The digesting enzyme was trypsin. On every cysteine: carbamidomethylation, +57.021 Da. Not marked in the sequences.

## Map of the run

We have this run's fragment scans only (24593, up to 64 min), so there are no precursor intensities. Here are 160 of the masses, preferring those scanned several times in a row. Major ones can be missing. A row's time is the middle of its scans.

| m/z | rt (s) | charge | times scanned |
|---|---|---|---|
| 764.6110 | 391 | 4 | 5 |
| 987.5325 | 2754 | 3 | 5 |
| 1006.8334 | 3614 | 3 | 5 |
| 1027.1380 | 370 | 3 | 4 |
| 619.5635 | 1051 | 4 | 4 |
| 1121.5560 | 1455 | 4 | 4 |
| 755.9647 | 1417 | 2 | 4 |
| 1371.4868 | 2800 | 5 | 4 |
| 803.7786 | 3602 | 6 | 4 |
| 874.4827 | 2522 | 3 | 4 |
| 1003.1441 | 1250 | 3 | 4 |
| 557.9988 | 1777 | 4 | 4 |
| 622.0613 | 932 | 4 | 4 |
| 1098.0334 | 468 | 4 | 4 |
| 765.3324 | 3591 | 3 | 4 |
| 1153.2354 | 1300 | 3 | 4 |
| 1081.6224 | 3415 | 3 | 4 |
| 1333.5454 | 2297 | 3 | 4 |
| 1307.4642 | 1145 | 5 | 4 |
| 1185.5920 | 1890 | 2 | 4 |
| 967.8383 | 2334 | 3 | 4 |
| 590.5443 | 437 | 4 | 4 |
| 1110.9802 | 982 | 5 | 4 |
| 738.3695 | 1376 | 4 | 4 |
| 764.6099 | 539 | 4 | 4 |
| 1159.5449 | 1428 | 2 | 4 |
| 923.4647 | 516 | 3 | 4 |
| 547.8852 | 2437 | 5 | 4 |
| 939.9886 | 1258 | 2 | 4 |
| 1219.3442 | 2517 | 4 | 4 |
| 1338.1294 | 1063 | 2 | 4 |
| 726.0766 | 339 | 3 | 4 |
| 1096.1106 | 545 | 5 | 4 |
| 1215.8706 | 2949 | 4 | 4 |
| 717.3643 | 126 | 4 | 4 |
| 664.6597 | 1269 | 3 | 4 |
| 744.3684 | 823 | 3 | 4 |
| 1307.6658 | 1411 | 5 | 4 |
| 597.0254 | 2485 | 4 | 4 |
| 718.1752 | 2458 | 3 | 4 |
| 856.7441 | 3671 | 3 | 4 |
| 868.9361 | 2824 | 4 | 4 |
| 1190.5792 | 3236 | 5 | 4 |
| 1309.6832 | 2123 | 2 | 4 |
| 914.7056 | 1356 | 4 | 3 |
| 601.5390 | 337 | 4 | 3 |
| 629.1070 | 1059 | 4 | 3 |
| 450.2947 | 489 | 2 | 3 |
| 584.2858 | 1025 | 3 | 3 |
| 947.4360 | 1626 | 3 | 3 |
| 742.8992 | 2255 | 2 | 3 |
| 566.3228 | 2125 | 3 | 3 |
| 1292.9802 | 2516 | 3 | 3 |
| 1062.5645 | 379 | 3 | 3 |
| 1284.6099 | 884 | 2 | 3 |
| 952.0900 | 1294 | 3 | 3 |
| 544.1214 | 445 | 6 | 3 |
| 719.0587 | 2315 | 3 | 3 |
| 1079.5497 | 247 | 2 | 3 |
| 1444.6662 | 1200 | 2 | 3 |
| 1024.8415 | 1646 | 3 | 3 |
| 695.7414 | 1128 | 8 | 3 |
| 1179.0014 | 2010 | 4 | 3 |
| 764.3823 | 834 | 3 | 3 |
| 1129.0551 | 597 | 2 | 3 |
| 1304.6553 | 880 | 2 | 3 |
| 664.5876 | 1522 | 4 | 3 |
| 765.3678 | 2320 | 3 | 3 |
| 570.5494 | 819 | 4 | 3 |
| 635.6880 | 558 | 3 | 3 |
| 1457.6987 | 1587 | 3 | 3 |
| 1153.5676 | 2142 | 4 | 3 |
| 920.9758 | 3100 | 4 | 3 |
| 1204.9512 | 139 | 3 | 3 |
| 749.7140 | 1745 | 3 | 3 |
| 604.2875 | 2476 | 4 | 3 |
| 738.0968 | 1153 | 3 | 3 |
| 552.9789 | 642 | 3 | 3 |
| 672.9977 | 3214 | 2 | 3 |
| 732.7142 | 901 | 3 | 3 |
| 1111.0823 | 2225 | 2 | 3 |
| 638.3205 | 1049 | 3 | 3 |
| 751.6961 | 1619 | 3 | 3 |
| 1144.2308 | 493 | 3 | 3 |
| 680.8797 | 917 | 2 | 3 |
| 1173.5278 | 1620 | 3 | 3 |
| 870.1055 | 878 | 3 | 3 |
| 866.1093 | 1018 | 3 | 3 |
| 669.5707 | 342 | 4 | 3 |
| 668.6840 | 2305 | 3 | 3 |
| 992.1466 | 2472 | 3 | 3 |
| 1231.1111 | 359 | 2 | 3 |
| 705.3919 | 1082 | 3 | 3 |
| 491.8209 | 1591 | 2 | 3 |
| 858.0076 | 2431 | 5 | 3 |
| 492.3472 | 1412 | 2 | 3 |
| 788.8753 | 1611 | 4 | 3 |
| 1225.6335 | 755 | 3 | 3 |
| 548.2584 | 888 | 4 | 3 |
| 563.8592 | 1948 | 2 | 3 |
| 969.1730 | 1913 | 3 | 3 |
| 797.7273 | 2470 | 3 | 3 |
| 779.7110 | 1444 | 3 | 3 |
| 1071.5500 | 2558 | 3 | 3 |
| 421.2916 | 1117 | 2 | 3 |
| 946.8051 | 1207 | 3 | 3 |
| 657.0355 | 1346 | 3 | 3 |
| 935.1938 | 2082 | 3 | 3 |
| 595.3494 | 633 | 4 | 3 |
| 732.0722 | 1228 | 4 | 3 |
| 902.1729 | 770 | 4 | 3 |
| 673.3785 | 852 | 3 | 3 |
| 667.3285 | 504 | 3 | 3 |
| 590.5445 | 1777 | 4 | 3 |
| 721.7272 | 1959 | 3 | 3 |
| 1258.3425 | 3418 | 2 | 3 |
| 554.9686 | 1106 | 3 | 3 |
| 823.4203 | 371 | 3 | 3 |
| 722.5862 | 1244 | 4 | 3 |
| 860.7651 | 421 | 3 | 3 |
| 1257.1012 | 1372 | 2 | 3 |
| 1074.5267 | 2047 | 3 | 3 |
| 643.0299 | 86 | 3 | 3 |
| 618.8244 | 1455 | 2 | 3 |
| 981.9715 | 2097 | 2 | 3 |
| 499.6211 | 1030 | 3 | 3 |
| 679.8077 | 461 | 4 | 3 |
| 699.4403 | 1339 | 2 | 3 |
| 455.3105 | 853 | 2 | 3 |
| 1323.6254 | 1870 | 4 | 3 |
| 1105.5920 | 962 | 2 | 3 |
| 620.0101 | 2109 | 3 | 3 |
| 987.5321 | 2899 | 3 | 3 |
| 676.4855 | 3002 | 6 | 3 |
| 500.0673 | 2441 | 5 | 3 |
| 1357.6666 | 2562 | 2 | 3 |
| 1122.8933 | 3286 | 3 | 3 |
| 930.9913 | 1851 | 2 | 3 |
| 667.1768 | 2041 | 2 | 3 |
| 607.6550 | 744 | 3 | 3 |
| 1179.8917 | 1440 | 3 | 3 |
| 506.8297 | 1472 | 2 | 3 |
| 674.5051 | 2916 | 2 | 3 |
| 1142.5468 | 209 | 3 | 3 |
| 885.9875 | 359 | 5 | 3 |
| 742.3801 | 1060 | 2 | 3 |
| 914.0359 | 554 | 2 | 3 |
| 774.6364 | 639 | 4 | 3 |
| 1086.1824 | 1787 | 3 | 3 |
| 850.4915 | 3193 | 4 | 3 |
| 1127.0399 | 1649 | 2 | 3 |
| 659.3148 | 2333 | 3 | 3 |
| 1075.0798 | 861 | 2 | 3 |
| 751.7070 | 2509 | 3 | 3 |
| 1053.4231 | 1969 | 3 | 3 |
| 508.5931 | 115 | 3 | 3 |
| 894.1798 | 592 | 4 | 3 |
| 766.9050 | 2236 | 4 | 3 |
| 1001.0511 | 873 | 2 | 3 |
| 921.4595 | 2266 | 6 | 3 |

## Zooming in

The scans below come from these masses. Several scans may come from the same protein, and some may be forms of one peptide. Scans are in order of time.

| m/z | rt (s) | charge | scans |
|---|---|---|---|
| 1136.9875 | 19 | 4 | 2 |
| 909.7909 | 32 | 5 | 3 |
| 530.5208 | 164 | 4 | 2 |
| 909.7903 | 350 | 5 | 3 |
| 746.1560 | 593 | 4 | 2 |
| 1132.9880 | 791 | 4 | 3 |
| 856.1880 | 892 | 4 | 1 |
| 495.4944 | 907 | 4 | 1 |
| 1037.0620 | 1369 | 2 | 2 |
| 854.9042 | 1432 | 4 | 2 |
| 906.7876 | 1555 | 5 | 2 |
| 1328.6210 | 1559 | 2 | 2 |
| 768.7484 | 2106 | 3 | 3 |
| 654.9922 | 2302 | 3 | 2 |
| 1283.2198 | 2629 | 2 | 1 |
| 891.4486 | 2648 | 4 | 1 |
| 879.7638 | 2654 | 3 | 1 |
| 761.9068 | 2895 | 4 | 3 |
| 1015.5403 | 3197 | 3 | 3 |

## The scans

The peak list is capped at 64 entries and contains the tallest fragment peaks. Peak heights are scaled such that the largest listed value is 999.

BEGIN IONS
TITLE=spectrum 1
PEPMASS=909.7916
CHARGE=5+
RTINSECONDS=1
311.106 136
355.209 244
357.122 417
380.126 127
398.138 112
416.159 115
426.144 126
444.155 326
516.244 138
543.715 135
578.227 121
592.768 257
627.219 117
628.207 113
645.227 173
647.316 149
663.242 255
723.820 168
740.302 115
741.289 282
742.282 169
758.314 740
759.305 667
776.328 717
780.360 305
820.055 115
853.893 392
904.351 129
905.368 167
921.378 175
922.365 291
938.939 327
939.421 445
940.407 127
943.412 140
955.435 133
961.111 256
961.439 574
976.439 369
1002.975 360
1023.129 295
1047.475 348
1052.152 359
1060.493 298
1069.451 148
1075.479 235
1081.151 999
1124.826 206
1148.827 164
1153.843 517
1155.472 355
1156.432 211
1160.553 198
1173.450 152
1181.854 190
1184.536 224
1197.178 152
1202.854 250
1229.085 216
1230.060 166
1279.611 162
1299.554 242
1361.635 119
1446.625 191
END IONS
Peak labels:
  355.209 y3 +HAK
  647.316 y5 +YE
  976.439 y8 +AEE
  1047.475 y9 +A
  1184.536 y10 +H
  592.768 y10++
  1299.554 y11 +D
  1446.625 y12 +F
  723.820 y12++
  780.360 y13++ +L
  853.893 y14++ +F
  938.939 y16++ +GL
  1002.975 y18++ +GA
  1060.493 y19++ +D
  1160.553 y21++ +SL
  1229.085 y22++ +H
  1279.611 y23++ +T
  961.111 y25+++ +CY
  1023.129 y26+++ +W
  1052.152 y27+++ +S
  1081.151 y28+++ +S
  1124.826 y29+++ +M
  1153.843 y30+++ +S
  1202.854 y31+++ +M[Oxidation]
  663.242 b6
  776.328 b7 +L
  1173.450 b10 +YM[Oxidation]S
  357.122 b3-H2O
  444.155 b4-H2O
  645.227 b6-H2O
  758.314 b7-H2O
  759.305 b7-NH3
  921.378 b8-H2O
  922.365 b8-NH3
  1156.432 b10-NH3
  311.106 int(YM[Oxidation])
  380.126 int(YM[Oxidation]S-H2O)
  398.138 int(YM[Oxidation]S)
  961.439 y25+++ isotope
Top hit: EMNSSNLYM[Oxidation]SMSSWCYTHSLDGAGLFLFDHAAEEYEHAK
ID confidence: fairly high
Lower-ranked matches: EMNSSNLYMSM[Oxidation]SSWCYTHSLDGAGLFLFDHAAEEYEHAK - very low

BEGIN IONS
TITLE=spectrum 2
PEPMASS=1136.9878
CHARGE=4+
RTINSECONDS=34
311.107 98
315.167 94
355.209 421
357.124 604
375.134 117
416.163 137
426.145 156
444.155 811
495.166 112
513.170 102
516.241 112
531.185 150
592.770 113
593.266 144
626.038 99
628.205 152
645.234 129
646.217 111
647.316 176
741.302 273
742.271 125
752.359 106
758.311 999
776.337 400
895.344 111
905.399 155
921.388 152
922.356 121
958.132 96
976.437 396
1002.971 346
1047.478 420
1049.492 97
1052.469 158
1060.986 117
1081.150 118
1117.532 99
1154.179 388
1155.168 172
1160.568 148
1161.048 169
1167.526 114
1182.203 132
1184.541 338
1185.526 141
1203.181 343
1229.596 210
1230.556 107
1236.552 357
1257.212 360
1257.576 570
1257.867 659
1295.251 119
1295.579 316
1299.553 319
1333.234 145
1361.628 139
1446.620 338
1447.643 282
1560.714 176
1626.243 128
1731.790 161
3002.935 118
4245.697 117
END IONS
The same neutral mass as scan 1, in a different charge state. A modification may sit on another residue here, which would move the fragments between the two sites. Recurring here: that scan's y9, y10, y10++, y11, y12, y18++, y21++ and y28+++.
Peak labels:
  355.209 y3 +HAK
  647.316 y5 +YE
  905.399 y7 +EE
  976.437 y8 +A
  1047.478 y9 +A
  1184.541 y10 +H
  592.770 y10++
  1299.553 y11 +D
  1446.620 y12 +F
  1002.971 y18++
  1160.568 y21++ +SLD
  1081.150 y28+++
  375.134 b3 +EMN
  776.337 b7
  1257.212 b33+++
  1167.526 y10-NH3
  357.124 b3-H2O
  444.155 b4-H2O
  531.185 b5-H2O
  645.234 b6-H2O
  646.217 b6-NH3
  758.311 b7-H2O
  921.388 b8-H2O
  922.356 b8-NH3
  315.167 int(SNL)
  593.266 y10++ isotope
Top hit: EMNSSNLYMSM[Oxidation]SSWCYTHSLDGAGLFLFDHAAEEYEHAK
ID confidence: low
Lower-ranked matches: EMNSSNLYM[Oxidation]SMSSWCYTHSLDGAGLFLFDHAAEEYEHAK - very low; EMNSSNLYMSMSSWCYTHSLDGSGLFLFDHAAEEYEHAK - very low

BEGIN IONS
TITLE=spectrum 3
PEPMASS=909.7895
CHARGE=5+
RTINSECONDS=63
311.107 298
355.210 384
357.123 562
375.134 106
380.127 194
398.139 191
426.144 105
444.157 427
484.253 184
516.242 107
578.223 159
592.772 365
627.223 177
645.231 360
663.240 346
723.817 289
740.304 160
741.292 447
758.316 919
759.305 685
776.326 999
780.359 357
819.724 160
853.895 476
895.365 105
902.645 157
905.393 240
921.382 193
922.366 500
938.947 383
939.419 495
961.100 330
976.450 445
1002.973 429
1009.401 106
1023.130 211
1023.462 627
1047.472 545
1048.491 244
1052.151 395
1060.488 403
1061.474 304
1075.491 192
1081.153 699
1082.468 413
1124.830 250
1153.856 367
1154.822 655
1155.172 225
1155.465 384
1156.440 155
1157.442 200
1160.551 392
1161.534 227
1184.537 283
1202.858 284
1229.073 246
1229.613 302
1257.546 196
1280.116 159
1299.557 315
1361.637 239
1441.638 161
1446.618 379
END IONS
Same precursor as scan 1. A modification may sit on another residue here, which would move the fragments between the two sites. Recurring here: scan 1's y19++, y21++, y22++, y25+++, y26+++, y27+++, y28+++ and y31+++.
Peak labels:
  355.210 y3 +HAK
  484.253 y4 +E
  905.393 y7 +EEY
  976.450 y8 +A
  1047.472 y9 +A
  1184.537 y10 +H
  592.772 y10++
  1299.557 y11 +D
  1446.618 y12 +F
  723.817 y12++
  780.359 y13++ +L
  853.895 y14++ +F
  938.947 y16++ +GL
  1002.973 y18++ +GA
  1060.488 y19++ +D
  1160.551 y21++ +SL
  1229.073 y22++ +H
  819.724 y22+++
  961.100 y25+++ +CYT
  1023.130 y26+++ +W
  1052.151 y27+++ +S
  1081.153 y28+++ +S
  1202.858 y31+++ +MSM[Oxidation]
  375.134 b3 +EMN
  663.240 b6 +SSN
  776.326 b7 +L
  1157.442 b10 +YMS
  357.123 b3-H2O
  444.157 b4-H2O
  645.231 b6-H2O
  758.316 b7-H2O
  759.305 b7-NH3
  921.382 b8-H2O
  922.366 b8-NH3
  1023.462 y26+++ isotope
Top hit: EMNSSNLYMSM[Oxidation]SSWCYTHSLDGAGLFLFDHAAEEYEHAK
ID confidence: low
Lower-ranked matches: EMNSSNLYM[Oxidation]SMSSWCYTHSLDGAGLFLFDHAAEEYEHAK - very low

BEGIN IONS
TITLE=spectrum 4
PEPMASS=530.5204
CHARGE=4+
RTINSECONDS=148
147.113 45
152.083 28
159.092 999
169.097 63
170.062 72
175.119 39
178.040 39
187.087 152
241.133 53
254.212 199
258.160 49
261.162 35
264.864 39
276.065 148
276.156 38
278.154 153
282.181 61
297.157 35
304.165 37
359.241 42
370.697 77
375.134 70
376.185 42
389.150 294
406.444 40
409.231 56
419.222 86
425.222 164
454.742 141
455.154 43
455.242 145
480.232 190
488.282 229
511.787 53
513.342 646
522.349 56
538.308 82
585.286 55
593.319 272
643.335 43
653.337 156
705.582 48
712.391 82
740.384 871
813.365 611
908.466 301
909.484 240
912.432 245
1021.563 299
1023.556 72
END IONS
Peak labels:
  147.113 y1 +K
  278.154 y2 +M
  425.222 y3 +F
  538.308 y4 +L
  653.337 y5 +D
  813.365 y6 +C
  912.432 y7 +V
  480.232 b4
  593.319 b5 +L
  297.157 b5++
  740.384 b6 +F
  370.697 b6++
  419.222 b7++ +P
  908.466 b8 +A
  454.742 b8++
  1021.563 b9 +L
  712.391 a6
  169.097 int(PA)
  261.162 int(LF)
  276.065 int(CD)
  282.181 int(PAL)
  375.134 int(VCD)
  376.185 int(DLF)
  389.150 int(CDL)
  159.092 W immonium
  455.242 b8++ isotope
Top hit: RAHDLFPALWVCDLFMK
ID confidence: high

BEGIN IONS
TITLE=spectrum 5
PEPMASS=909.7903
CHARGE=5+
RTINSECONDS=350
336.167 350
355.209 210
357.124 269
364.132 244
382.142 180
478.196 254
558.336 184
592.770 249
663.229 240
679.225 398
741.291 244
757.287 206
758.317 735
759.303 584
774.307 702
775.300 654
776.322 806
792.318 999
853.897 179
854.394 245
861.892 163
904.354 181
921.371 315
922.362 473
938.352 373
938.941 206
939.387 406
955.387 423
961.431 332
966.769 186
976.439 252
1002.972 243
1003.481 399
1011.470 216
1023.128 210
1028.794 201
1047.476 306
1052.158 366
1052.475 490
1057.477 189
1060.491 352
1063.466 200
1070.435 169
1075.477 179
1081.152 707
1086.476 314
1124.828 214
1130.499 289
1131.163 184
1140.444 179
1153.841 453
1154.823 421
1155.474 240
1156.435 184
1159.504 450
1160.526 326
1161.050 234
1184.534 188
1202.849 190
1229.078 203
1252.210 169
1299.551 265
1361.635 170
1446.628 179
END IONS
Same precursor as scan 1, but 6 min later. A modification may sit on another residue here, which would move the fragments between the two sites. The peaks in common include scan 1's y14++, y16++, y18++, y19++, y22++, y26+++, y28+++ and y31+++.
Peak labels:
  355.209 y3 +HAK
  976.439 y8
  1047.476 y9 +A
  1184.534 y10 +H
  592.770 y10++
  1299.551 y11 +D
  1446.628 y12 +F
  853.897 y14++ +FL
  938.941 y16++ +GL
  1002.972 y18++ +GA
  1060.491 y19++ +D
  1229.078 y22++ +HSL
  1023.128 y26+++
  1081.152 y28+++ +SS
  1202.849 y31+++ +MSM[Oxidation]
  776.322 b7
  939.387 b8 +Y
  1070.435 b9 +M
  357.124 b3-H2O
  758.317 b7-H2O
  759.303 b7-NH3
  921.371 b8-H2O
  922.362 b8-NH3
  1140.444 b10-NH3
  364.132 int(YMS-H2O)
  382.142 int(YMS)
  854.394 y14++ isotope
  1003.481 y18++ isotope
Top hit: EMNSSNLYMSM[Oxidation]SSWCYTHSLDGAGLFLFDHAAEEYEHAK
ID confidence: medium
Lower-ranked matches: EMNSSNLYM[Oxidation]SMSSWCYTHSLDGAGLFLFDHAAEEYEHAK - very low; EM[Oxidation]NSSNLYMSMSSWCYTHSLDGAGLFLFDHAAEEYEHAK - very low

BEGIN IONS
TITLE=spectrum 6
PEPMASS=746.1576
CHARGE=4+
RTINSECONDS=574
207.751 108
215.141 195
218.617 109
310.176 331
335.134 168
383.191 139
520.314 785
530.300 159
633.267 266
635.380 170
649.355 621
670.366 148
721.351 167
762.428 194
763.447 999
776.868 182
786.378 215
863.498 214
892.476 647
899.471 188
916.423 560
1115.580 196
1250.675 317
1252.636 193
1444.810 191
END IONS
Peak labels:
  310.176 y2 +YK
  520.314 y4 +PI
  649.355 y5 +E
  762.428 y6 +I
  863.498 y7 +T
  1250.675 y11
  335.134 b3 +NGY
  1444.810 y13-H2O
  633.267 b6-NH3
  215.141 int(TI)
Top hit: NGYLMAIAPTSSISILVGTTQTIEPIYK
ID confidence: fairly high

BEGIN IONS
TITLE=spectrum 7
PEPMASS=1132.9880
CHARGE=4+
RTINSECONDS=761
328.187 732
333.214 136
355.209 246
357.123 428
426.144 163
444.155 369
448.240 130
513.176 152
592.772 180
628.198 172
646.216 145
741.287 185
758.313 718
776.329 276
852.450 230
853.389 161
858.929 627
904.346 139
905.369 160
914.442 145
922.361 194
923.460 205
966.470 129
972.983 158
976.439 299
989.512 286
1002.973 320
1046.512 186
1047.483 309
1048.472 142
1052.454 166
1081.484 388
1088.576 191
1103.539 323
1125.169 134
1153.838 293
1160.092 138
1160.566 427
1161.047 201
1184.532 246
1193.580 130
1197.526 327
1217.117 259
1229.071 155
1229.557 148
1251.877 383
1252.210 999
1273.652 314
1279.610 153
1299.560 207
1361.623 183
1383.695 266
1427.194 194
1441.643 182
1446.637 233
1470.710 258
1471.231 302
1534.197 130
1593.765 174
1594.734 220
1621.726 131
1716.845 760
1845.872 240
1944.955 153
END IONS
Against scan 1, this peptide measures about 16.00 Da lighter. Recurring here: that scan's y10++, y11, y12, y18++, y21++, y22++, y23++ and y30+++. Shifted by that mass, divided by the ion's charge: scan 1's y31+++ to 1197.526.
Peak labels:
  355.209 y3 +HAK
  976.439 y8
  1047.483 y9 +A
  1184.532 y10 +H
  592.772 y10++
  1299.560 y11 +D
  1446.637 y12 +F
  1002.973 y18++
  1160.566 y21++ +SLD
  1229.071 y22++ +H
  1279.610 y23++ +T
  853.389 y23+++
  1534.197 y26++ +WCY
  1153.838 y30+++
  1197.526 y31+++ +M
  776.329 b7
  1251.877 b33+++
  357.123 b3-H2O
  444.155 b4-H2O
  646.216 b6-NH3
  758.313 b7-H2O
  922.361 b8-NH3
  1252.210 b33+++ isotope
Top hit: EMNSSNLYMSMSSWCYTHSLDGAGLFLFDHAAEEYEHAK
ID confidence: fairly high

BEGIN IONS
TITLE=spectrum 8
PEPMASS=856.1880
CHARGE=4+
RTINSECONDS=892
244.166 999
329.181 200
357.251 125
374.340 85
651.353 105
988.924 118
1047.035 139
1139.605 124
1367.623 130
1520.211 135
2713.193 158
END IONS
Peak labels:
  244.166 y2 +PK
  357.251 y3 +I
  329.181 b3 +LNT
Top hit: LNTWDQFEIPKPFSEVHYYM[Oxidation]LEPAIIPK
ID confidence: low

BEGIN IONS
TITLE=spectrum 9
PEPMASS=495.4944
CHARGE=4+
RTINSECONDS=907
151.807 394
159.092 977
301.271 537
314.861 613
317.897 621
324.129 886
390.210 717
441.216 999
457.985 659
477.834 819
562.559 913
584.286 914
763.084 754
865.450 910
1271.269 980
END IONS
Peak labels:
  441.216 y3 +FM[Oxidation]K
  324.129 b3 +AHD
  584.286 b5 +LF
  865.450 b8 +PAL
  159.092 W immonium
Top hit: AHDLFPALWVCDLFM[Oxidation]K
ID confidence: fairly high

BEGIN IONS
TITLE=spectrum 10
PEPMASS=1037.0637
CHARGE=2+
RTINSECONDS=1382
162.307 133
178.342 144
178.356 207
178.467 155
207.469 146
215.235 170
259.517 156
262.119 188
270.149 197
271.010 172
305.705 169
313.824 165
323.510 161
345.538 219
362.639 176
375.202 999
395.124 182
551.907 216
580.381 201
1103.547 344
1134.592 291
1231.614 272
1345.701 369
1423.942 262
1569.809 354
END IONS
Peak labels:
  1103.547 y10
  1231.614 y11 +Q
  262.119 b2 +NF
  375.202 b3 +L
Top hit: NFLLQILQTTFNTHASPK
ID confidence: low

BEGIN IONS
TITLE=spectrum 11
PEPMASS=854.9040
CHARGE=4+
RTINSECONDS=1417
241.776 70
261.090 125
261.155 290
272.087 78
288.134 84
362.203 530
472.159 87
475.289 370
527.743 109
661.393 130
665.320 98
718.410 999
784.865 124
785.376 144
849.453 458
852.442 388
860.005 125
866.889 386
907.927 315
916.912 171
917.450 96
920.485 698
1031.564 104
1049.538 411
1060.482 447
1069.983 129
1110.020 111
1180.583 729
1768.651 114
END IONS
Peak labels:
  261.155 y2 +NK
  362.203 y3 +T
  475.289 y4 +L
  661.393 y6 +SV
  718.410 y7 +G
  849.453 y8 +M
  920.485 y9 +A
  1049.538 y10 +E
  1180.583 y11 +M
  665.320 b5
  527.743 b8++ +LEM[Oxidation]
  784.865 b13++
  916.912 b15++ +YT
  907.927 b15-H2O++
  1060.482 b18-H2O++
  1110.020 b19-H2O++
  261.090 int(ME)
Top hit: RQNEHLEM[Oxidation]IASENYTFASVMEAMGSVLTNK
ID confidence: fairly high

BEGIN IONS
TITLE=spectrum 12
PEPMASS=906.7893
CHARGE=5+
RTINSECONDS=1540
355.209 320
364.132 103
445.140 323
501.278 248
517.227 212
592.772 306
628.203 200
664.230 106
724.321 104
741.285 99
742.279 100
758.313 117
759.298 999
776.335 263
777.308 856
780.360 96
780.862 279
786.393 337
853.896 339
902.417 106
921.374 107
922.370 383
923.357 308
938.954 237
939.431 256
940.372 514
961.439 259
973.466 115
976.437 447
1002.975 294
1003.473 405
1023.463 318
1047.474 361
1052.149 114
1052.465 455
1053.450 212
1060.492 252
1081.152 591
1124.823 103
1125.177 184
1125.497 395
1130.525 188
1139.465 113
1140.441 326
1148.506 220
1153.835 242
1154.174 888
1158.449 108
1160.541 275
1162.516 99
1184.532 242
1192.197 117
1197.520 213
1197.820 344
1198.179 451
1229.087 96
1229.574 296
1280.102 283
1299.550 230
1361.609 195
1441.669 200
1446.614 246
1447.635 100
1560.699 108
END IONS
Against scan 7, this peptide measures about 0.99 Da heavier. Shared peaks include scan 7's y10++, y11, y12, y18++, y21++, y22++, y30+++ and y31+++. Moved by the same mass: scan 7's b7 to 777.308.
Peak labels:
  355.209 y3 +HAK
  976.437 y8
  1047.474 y9 +A
  1184.532 y10 +H
  592.772 y10++
  1299.550 y11 +D
  1446.614 y12 +F
  780.360 y13++ +L
  853.896 y14++ +F
  938.954 y16++ +GL
  1002.975 y18++ +GA
  1060.492 y19++ +D
  1160.541 y21++ +SL
  1229.087 y22++ +H
  1052.149 y27+++
  1081.152 y28+++ +S
  1124.823 y29+++ +M
  1153.835 y30+++ +S
  1197.520 y31+++ +M
  664.230 b6
  777.308 b7 +L
  940.372 b8 +Y
  1158.449 b10 +MS
  445.140 b4-H2O
  759.298 b7-H2O
  922.370 b8-H2O
  923.357 b8-NH3
  1140.441 b10-H2O
  1003.473 y18++ isotope
  1154.174 y30+++ isotope
Top hit: EMN[Deamidated]SSNLYMSMSSWCYTHSLDGAGLFLFDHAAEEYEHAK
ID confidence: low
Lower-ranked matches: EMNSSN[Deamidated]LYMSMSSWCYTHSLDGAGLFLFDHAAEEYEHAK - low

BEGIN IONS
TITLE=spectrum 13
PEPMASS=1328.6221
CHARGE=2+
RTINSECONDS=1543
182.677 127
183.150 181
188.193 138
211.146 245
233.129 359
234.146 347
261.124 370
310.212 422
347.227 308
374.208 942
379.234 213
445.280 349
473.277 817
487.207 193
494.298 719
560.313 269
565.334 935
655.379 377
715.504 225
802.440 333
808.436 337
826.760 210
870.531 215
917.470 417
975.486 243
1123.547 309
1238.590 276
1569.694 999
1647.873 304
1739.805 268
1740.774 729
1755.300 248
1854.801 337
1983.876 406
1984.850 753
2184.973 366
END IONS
Peak labels:
  234.146 y2 +SK
  347.227 y3 +L
  494.298 y4 +F
  565.334 y5 +A
  808.436 y7 +GW
  1123.547 y9 +WE
  1238.590 y10 +D
  1569.694 y13 +SED
  1739.805 y15 +GL
  1854.801 y16 +D
  1983.876 y17 +E
  261.124 b2 +YP
  374.208 b3 +I
  473.277 b4 +V
  560.313 b5 +S
  802.440 b7 +IE
  917.470 b8 +D
  655.379 b6-H2O
  233.129 a2
  445.280 a4
  183.150 int(PI-CO)
  211.146 int(PI)
  310.212 int(PIV)
Top hit: YPIVSIEDGLSEDDWEGWAFLSK
ID confidence: high

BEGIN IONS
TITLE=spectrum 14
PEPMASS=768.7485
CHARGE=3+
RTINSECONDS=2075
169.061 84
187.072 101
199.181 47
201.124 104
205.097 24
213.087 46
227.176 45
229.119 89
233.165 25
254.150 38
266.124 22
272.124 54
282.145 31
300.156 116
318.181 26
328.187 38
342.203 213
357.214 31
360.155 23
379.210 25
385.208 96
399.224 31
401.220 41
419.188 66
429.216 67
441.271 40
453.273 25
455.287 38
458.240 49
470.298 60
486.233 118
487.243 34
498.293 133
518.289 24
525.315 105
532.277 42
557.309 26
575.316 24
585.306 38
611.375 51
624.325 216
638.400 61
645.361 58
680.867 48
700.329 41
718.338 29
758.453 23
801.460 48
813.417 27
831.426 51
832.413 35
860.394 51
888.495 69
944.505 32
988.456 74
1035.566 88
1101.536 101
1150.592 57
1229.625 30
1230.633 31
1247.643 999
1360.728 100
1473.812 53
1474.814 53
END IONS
Peak labels:
  525.315 y4
  638.400 y5 +L
  801.460 y6 +Y
  888.495 y7 +S
  1035.566 y8 +F
  518.289 y8++
  1150.592 y9 +D
  1247.643 y10 +P
  624.325 y10++
  1360.728 y11 +I
  680.867 y11++
  1473.812 y12 +L
  187.072 b2 +EG
  300.156 b3 +L
  718.338 b7
  831.426 b8 +I
  944.505 b9 +L
  1229.625 y10-H2O
  169.061 b2-H2O
  282.145 b3-H2O
  429.216 b4-H2O
  486.233 b5-H2O
  585.306 b6-H2O
  700.329 b7-H2O
  813.417 b8-H2O
  199.181 int(IL-CO)
  201.124 int(DI-CO)
  205.097 int(FG)
  213.087 int(PD)
  227.176 int(IL)
  229.119 int(DI)
  266.124 int(HQ)
  272.124 int(GVD)
  318.181 int(GLF)
  328.187 int(VDI)
  342.203 int(DIL)
  360.155 int(PDF)
  379.210 int(LHQ)
  385.208 int(GVDI)
  441.271 int(VDIL)
  455.287 int(DILI)
  1230.633 y10-H2O isotope
  1474.814 y12 isotope
Top hit: EGLFGVDILIPDFSYLHQIK
ID confidence: high

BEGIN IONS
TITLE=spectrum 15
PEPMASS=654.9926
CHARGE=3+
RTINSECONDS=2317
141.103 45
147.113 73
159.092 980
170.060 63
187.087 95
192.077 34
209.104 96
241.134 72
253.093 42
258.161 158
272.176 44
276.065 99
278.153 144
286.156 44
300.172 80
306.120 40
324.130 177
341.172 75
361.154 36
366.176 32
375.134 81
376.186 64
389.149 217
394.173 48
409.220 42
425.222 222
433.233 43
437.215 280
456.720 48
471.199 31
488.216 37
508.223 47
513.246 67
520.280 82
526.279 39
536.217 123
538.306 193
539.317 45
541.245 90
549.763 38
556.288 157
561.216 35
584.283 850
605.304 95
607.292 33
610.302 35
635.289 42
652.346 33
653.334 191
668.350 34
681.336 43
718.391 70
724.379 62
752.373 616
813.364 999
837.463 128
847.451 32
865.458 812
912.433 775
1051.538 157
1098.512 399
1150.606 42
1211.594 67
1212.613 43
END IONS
Relative to scan 9, this peptide measures about 15.99 Da lighter. Shared peaks include that scan's b3, b5 and b8. Moved by the same mass: scan 9's y3 to 425.222.
Peak labels:
  147.113 y1 +K
  278.153 y2 +M
  425.222 y3 +F
  538.306 y4 +L
  653.334 y5 +D
  813.364 y6 +C
  912.433 y7 +V
  456.720 y7++
  1098.512 y8 +W
  549.763 y8++
  1211.594 y9 +L
  209.104 b2 +AH
  324.130 b3 +D
  437.215 b4 +L
  584.283 b5 +F
  681.336 b6 +P
  341.172 b6++
  752.373 b7 +A
  865.458 b8 +L
  433.233 b8++
  1051.538 b9 +W
  1150.606 b10 +V
  541.245 y8-NH3++
  306.120 b3-H2O
  847.451 b8-H2O
  409.220 a4
  556.288 a5
  724.379 a7
  837.463 a8
  253.093 int(HD)
  258.161 int(WV-CO)
  272.176 int(LW-CO)
  276.065 int(CD)
  286.156 int(WV)
  300.172 int(LW)
  366.176 int(HDL)
  375.134 int(VCD)
  376.186 int(DLF)
  389.149 int(CDL)
  488.216 int(VCDL)
  513.246 int(HDLF)
  536.217 int(CDLF)
  561.216 int(WVCD)
  159.092 W immonium
Top hit: AHDLFPALWVCDLFMK
ID confidence: high

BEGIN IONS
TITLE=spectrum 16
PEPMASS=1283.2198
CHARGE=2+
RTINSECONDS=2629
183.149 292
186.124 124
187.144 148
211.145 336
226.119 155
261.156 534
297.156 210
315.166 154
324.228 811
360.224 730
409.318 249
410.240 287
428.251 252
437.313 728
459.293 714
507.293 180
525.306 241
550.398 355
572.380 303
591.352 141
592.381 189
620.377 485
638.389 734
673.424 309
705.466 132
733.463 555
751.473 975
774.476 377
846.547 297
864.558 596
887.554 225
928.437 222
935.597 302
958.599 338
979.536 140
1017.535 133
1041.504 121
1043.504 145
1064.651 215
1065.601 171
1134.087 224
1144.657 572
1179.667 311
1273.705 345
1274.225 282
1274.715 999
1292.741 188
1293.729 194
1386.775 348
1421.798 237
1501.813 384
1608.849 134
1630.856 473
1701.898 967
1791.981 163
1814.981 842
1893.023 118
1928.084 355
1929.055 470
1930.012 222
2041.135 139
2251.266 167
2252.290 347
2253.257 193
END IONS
Peak labels:
  261.156 y2 +NK
  360.224 y3 +V
  459.293 y4 +V
  572.380 y5 +L
  673.424 y6 +T
  774.476 y7 +T
  887.554 y8 +L
  958.599 y9 +A
  1144.657 y11 +GE
  1273.705 y12 +E
  1386.775 y13 +I
  1501.813 y14 +D
  1630.856 y15 +E
  1701.898 y16 +A
  1814.981 y17 +I
  1928.084 y18 +I
  2041.135 y19 +L
  2251.266 y21 +PL
  315.166 b3 +EGK
  525.306 b5 +PL
  638.389 b6 +L
  751.473 b7 +I
  864.558 b8 +I
  935.597 b9 +A
  1064.651 b10 +E
  1179.667 b11 +D
  1292.741 b12 +I
  1421.798 b13 +E
  1791.981 b17
  1893.023 b18 +T
  297.156 b3-H2O
  507.293 b5-H2O
  620.377 b6-H2O
  733.463 b7-H2O
  846.547 b8-H2O
  1274.225 prec-H2O++
  1274.715 prec-NH3++
  183.149 int(PL-CO)
  186.124 int(GK)
  211.145 int(PL)
  324.228 int(PLL)
  437.313 int(PLLI)
  550.398 int(PLLII)
Top hit: EGKPLLIIAEDIEGEALTTLVVNK
ID confidence: high

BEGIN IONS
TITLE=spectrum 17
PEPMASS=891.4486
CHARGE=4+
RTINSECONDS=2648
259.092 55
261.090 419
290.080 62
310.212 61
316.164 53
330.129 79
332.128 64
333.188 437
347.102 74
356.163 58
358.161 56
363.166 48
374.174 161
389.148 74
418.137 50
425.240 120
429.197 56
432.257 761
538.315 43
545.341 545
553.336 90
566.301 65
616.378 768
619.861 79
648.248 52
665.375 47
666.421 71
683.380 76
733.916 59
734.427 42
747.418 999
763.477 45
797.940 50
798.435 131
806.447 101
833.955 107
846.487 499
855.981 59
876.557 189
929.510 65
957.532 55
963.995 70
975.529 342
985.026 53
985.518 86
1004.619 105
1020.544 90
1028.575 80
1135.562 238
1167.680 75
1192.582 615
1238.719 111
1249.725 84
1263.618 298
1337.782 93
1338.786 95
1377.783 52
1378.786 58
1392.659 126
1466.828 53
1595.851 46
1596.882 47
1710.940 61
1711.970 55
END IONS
Peak labels:
  333.188 y3 +TGR
  432.257 y4 +V
  545.341 y5 +I
  616.378 y6 +A
  747.418 y7 +M
  846.487 y8 +V
  975.529 y9 +E
  1135.562 y10 +C
  1192.582 y11 +G
  1263.618 y12 +A
  1392.659 y13 +E
  261.090 b2 +EM
  374.174 b3 +L
  683.380 b6 +PIV
  1249.725 b11
  1377.783 b12 +Q
  806.447 b14++ +YA
  1710.940 b15 +V
  855.981 b15++
  985.026 b17++ +EE
  1020.544 b18++ +A
  316.164 y3-NH3
  356.163 b3-H2O
  566.301 b5-H2O
  665.375 b6-H2O
  259.092 int(EE)
  290.080 int(CE)
  310.212 int(PIV)
  330.129 int(EEA)
  332.128 int(EAM)
  347.102 int(GCE)
  358.161 int(VEE)
  363.166 int(QYA)
  389.148 int(CEV)
  418.137 int(EAGC)
  425.240 int(PIVD)
  429.197 int(AVEE)
  553.336 int(PIVDK)
  985.518 b17++ isotope
  1378.786 b12 isotope
Top hit: EMLPIVDKPLIQYAVEEAMEAGCEVMAIVTGR
ID confidence: high

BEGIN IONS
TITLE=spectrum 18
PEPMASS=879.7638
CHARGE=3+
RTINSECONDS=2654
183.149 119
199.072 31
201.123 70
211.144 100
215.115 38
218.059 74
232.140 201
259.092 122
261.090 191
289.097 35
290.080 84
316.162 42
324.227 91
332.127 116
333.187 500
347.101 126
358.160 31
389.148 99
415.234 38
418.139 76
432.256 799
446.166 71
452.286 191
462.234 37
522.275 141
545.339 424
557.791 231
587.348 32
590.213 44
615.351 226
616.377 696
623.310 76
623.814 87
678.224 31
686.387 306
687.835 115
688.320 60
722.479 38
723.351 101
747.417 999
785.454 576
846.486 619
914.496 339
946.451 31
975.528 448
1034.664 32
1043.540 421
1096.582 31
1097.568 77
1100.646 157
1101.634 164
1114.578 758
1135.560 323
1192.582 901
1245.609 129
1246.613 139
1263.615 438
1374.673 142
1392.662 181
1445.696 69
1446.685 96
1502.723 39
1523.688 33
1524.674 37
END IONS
Relative to scan 17, this peptide measures about 925.50 Da lighter. The peaks in common include that scan's y6, y7, y8, y9, y10, y11, y12 and y13. Shifted by that mass: scan 17's b11 to 324.227 (b3 here), b12 to 452.286 (b4 here), b15 to 785.454 (b7 here).
Peak labels:
  232.140 y2 +GR
  333.187 y3 +T
  432.256 y4 +V
  545.339 y5 +I
  616.377 y6 +A
  747.417 y7 +M
  846.486 y8 +V
  975.528 y9 +E
  1135.560 y10 +C
  1192.582 y11 +G
  1263.615 y12 +A
  1392.662 y13 +E
  1523.688 y14 +M
  211.144 b2 +PL
  324.227 b3 +I
  452.286 b4 +Q
  615.351 b5 +Y
  686.387 b6 +A
  785.454 b7 +V
  914.496 b8 +E
  1043.540 b9 +E
  1114.578 b10 +A
  1245.609 b11 +M
  1445.696 b13 +EA
  1502.723 b14 +G
  215.115 y2-NH3
  316.162 y3-NH3
  415.234 y4-NH3
  623.310 y12-H2O++
  687.835 y13-H2O++
  688.320 y13-NH3++
  183.149 a2
  201.123 int(VT)
  218.059 int(GC)
  259.092 int(EE)
  261.090 int(ME)
  289.097 int(AGC)
  290.080 int(CE)
  332.127 int(EAM)
  347.101 int(GCE)
  358.160 int(VEE)
  389.148 int(CEV)
  418.139 int(EAGC)
  446.166 int(GCEV)
  462.234 int(QYAV)
  623.814 y12-H2O++ isotope
  1246.613 b11 isotope
Top hit: PLIQYAVEEAMEAGCEVMAIVTGR
ID confidence: high

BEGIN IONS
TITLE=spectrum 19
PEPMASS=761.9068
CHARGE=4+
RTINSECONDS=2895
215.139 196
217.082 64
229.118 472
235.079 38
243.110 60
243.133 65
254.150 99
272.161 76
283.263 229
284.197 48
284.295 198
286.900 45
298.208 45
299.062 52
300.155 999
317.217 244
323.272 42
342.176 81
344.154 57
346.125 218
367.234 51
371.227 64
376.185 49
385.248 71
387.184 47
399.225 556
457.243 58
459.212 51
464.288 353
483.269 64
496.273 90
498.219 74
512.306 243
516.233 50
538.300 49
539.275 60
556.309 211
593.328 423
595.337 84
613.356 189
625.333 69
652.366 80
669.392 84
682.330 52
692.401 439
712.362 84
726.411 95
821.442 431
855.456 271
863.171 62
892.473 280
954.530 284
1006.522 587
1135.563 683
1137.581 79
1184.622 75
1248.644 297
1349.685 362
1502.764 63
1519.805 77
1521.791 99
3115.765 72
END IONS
Peak labels:
  317.217 y3 +LGK
  464.288 y4 +F
  593.328 y5 +E
  692.401 y6 +V
  821.442 y7 +E
  892.473 y8 +A
  1006.522 y9 +N
  1135.563 y10 +E
  1248.644 y11 +L
  1349.685 y12 +T
  1519.805 y14 +GL
  229.118 b2 +DI
  300.155 b3 +A
  399.225 b4 +V
  512.306 b5 +L
  613.356 b6 +T
  855.456 b9 +GGQ
  954.530 b10 +V
  1502.764 y14-NH3
  595.337 b6-H2O
  652.366 b7-H2O
  272.161 a3
  371.227 a4
  215.139 int(LT)
  217.082 int(SE)
  243.110 int(GGQ)
  243.133 int(EL)
  284.197 int(IAV)
  342.176 int(GGQV)
  344.154 int(TGGQ)
  346.125 int(SEE)
  376.185 int(VEF)
  459.212 int(ISEE)
Top hit: DIAVLTGGQVISEELGLTLENAEVEFLGK
ID confidence: high

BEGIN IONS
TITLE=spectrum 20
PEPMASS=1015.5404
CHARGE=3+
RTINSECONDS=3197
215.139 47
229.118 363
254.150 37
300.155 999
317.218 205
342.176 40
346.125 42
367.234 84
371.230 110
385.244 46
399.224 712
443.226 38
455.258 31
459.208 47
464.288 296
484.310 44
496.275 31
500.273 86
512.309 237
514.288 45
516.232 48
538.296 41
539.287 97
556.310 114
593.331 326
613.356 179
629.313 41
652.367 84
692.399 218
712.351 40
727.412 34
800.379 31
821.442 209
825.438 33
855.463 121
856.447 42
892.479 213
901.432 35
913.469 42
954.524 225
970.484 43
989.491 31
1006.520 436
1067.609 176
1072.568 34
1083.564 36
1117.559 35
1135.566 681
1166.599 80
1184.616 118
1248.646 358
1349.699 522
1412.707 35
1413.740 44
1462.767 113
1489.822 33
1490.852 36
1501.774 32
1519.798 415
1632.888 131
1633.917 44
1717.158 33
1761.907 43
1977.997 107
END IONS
Same neutral mass as scan 19, in a different charge state, but 5 min later. Recurring here: that scan's y6, y7, y8, y9, y10, y11, y12 and y14.
Peak labels:
  317.218 y3 +LGK
  464.288 y4 +F
  593.331 y5 +E
  692.399 y6 +V
  821.442 y7 +E
  892.479 y8 +A
  1006.520 y9 +N
  1135.566 y10 +E
  1248.646 y11 +L
  1349.699 y12 +T
  1462.767 y13 +L
  1519.798 y14 +G
  1632.888 y15 +L
  1977.997 y18 +SEE
  229.118 b2 +DI
  300.155 b3 +A
  399.224 b4 +V
  512.309 b5 +L
  613.356 b6 +T
  855.463 b9 +GGQ
  954.524 b10 +V
  1067.609 b11 +I
  1117.559 y10-H2O
  1501.774 y14-H2O
  652.367 b7-H2O
  371.230 a4
  484.310 a5
  215.139 int(LT)
  342.176 int(GGQV)
  346.125 int(SEE)
  385.244 int(AVLT)
  459.208 int(ISEE)
Top hit: DIAVLTGGQVISEELGLTLENAEVEFLGK
ID confidence: high

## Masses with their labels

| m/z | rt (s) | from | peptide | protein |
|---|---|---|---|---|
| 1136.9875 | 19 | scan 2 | EMNSSNLYMSM[Oxidation]SSWCYTHSLDGAGLFLFDHAAEEYEHAK (modification uncertain) | Ferritin (A0A0J8H1R0) |
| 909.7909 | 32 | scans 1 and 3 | EMNSSNLYM[Oxidation]SMSSWCYTHSLDGAGLFLFDHAAEEYEHAK (site uncertain) | Ferritin (A0A0J8H1R0) |
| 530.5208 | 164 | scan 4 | RAHDLFPALWVCDLFMK | nrdA |
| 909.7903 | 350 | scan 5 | EMNSSNLYMSM[Oxidation]SSWCYTHSLDGAGLFLFDHAAEEYEHAK (site uncertain) | Ferritin (A0A0J8H1R0) |
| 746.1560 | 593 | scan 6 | NGYLMAIAPTSSISILVGTTQTIEPIYK | nrdA |
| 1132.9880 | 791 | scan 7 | EMNSSNLYMSMSSWCYTHSLDGAGLFLFDHAAEEYEHAK | Ferritin (A0A0J8H1R0) |
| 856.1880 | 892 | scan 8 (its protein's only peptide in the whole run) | LNTWDQFEIPKPFSEVHYYM[Oxidation]LEPAIIPK (uncertain) | DUF374 domain-containing protein (A0A1A9H7U2), if the peptide is right (rests on one peptide) |
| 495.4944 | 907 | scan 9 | AHDLFPALWVCDLFM[Oxidation]K | nrdA |
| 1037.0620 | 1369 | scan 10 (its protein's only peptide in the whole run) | NFLLQILQTTFNTHASPK (uncertain) | UDP-MurNac-pentapeptide presynthetase MurF (A0A1Q9J9S4), if the peptide is right (rests on one peptide) |
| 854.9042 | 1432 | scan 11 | RQNEHLEM[Oxidation]IASENYTFASVMEAMGSVLTNK | glyA |
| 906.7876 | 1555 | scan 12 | EMN[Deamidated]SSNLYMSMSSWCYTHSLDGAGLFLFDHAAEEYEHAK (site uncertain) | Ferritin (A0A0J8H1R0) |
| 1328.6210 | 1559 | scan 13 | YPIVSIEDGLSEDDWEGWAFLSK | eno |
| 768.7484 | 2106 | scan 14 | EGLFGVDILIPDFSYLHQIK | rnj |
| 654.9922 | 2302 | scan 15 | AHDLFPALWVCDLFMK | nrdA |
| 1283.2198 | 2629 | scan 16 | EGKPLLIIAEDIEGEALTTLVVNK | groEL |
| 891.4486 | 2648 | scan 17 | EMLPIVDKPLIQYAVEEAMEAGCEVMAIVTGR | gtaB |
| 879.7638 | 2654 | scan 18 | PLIQYAVEEAMEAGCEVMAIVTGR | gtaB |
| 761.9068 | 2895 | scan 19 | DIAVLTGGQVISEELGLTLENAEVEFLGK | a variant or close relative of groEL |
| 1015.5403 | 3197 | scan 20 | DIAVLTGGQVISEELGLTLENAEVEFLGK | a variant or close relative of groEL |

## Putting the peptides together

- Scans 4, 6, 9 and 15: 3 peptides of Ribonucleoside-diphosphate reductase subunit alpha (nrdA, Q9ZLF9). These scans cover residues 320-336 and 651-678 of its 788 residues.
- Scans 16, 19 and 20: 2 peptides of Chaperonin GroEL (groEL, P42383) or of its close relatives.
- Scans 17 and 18: 2 peptides of UTP--glucose-1-phosphate uridylyltransferase (gtaB, A0AAD1DAV9). These scans cover residues 26-57 of its 273 residues.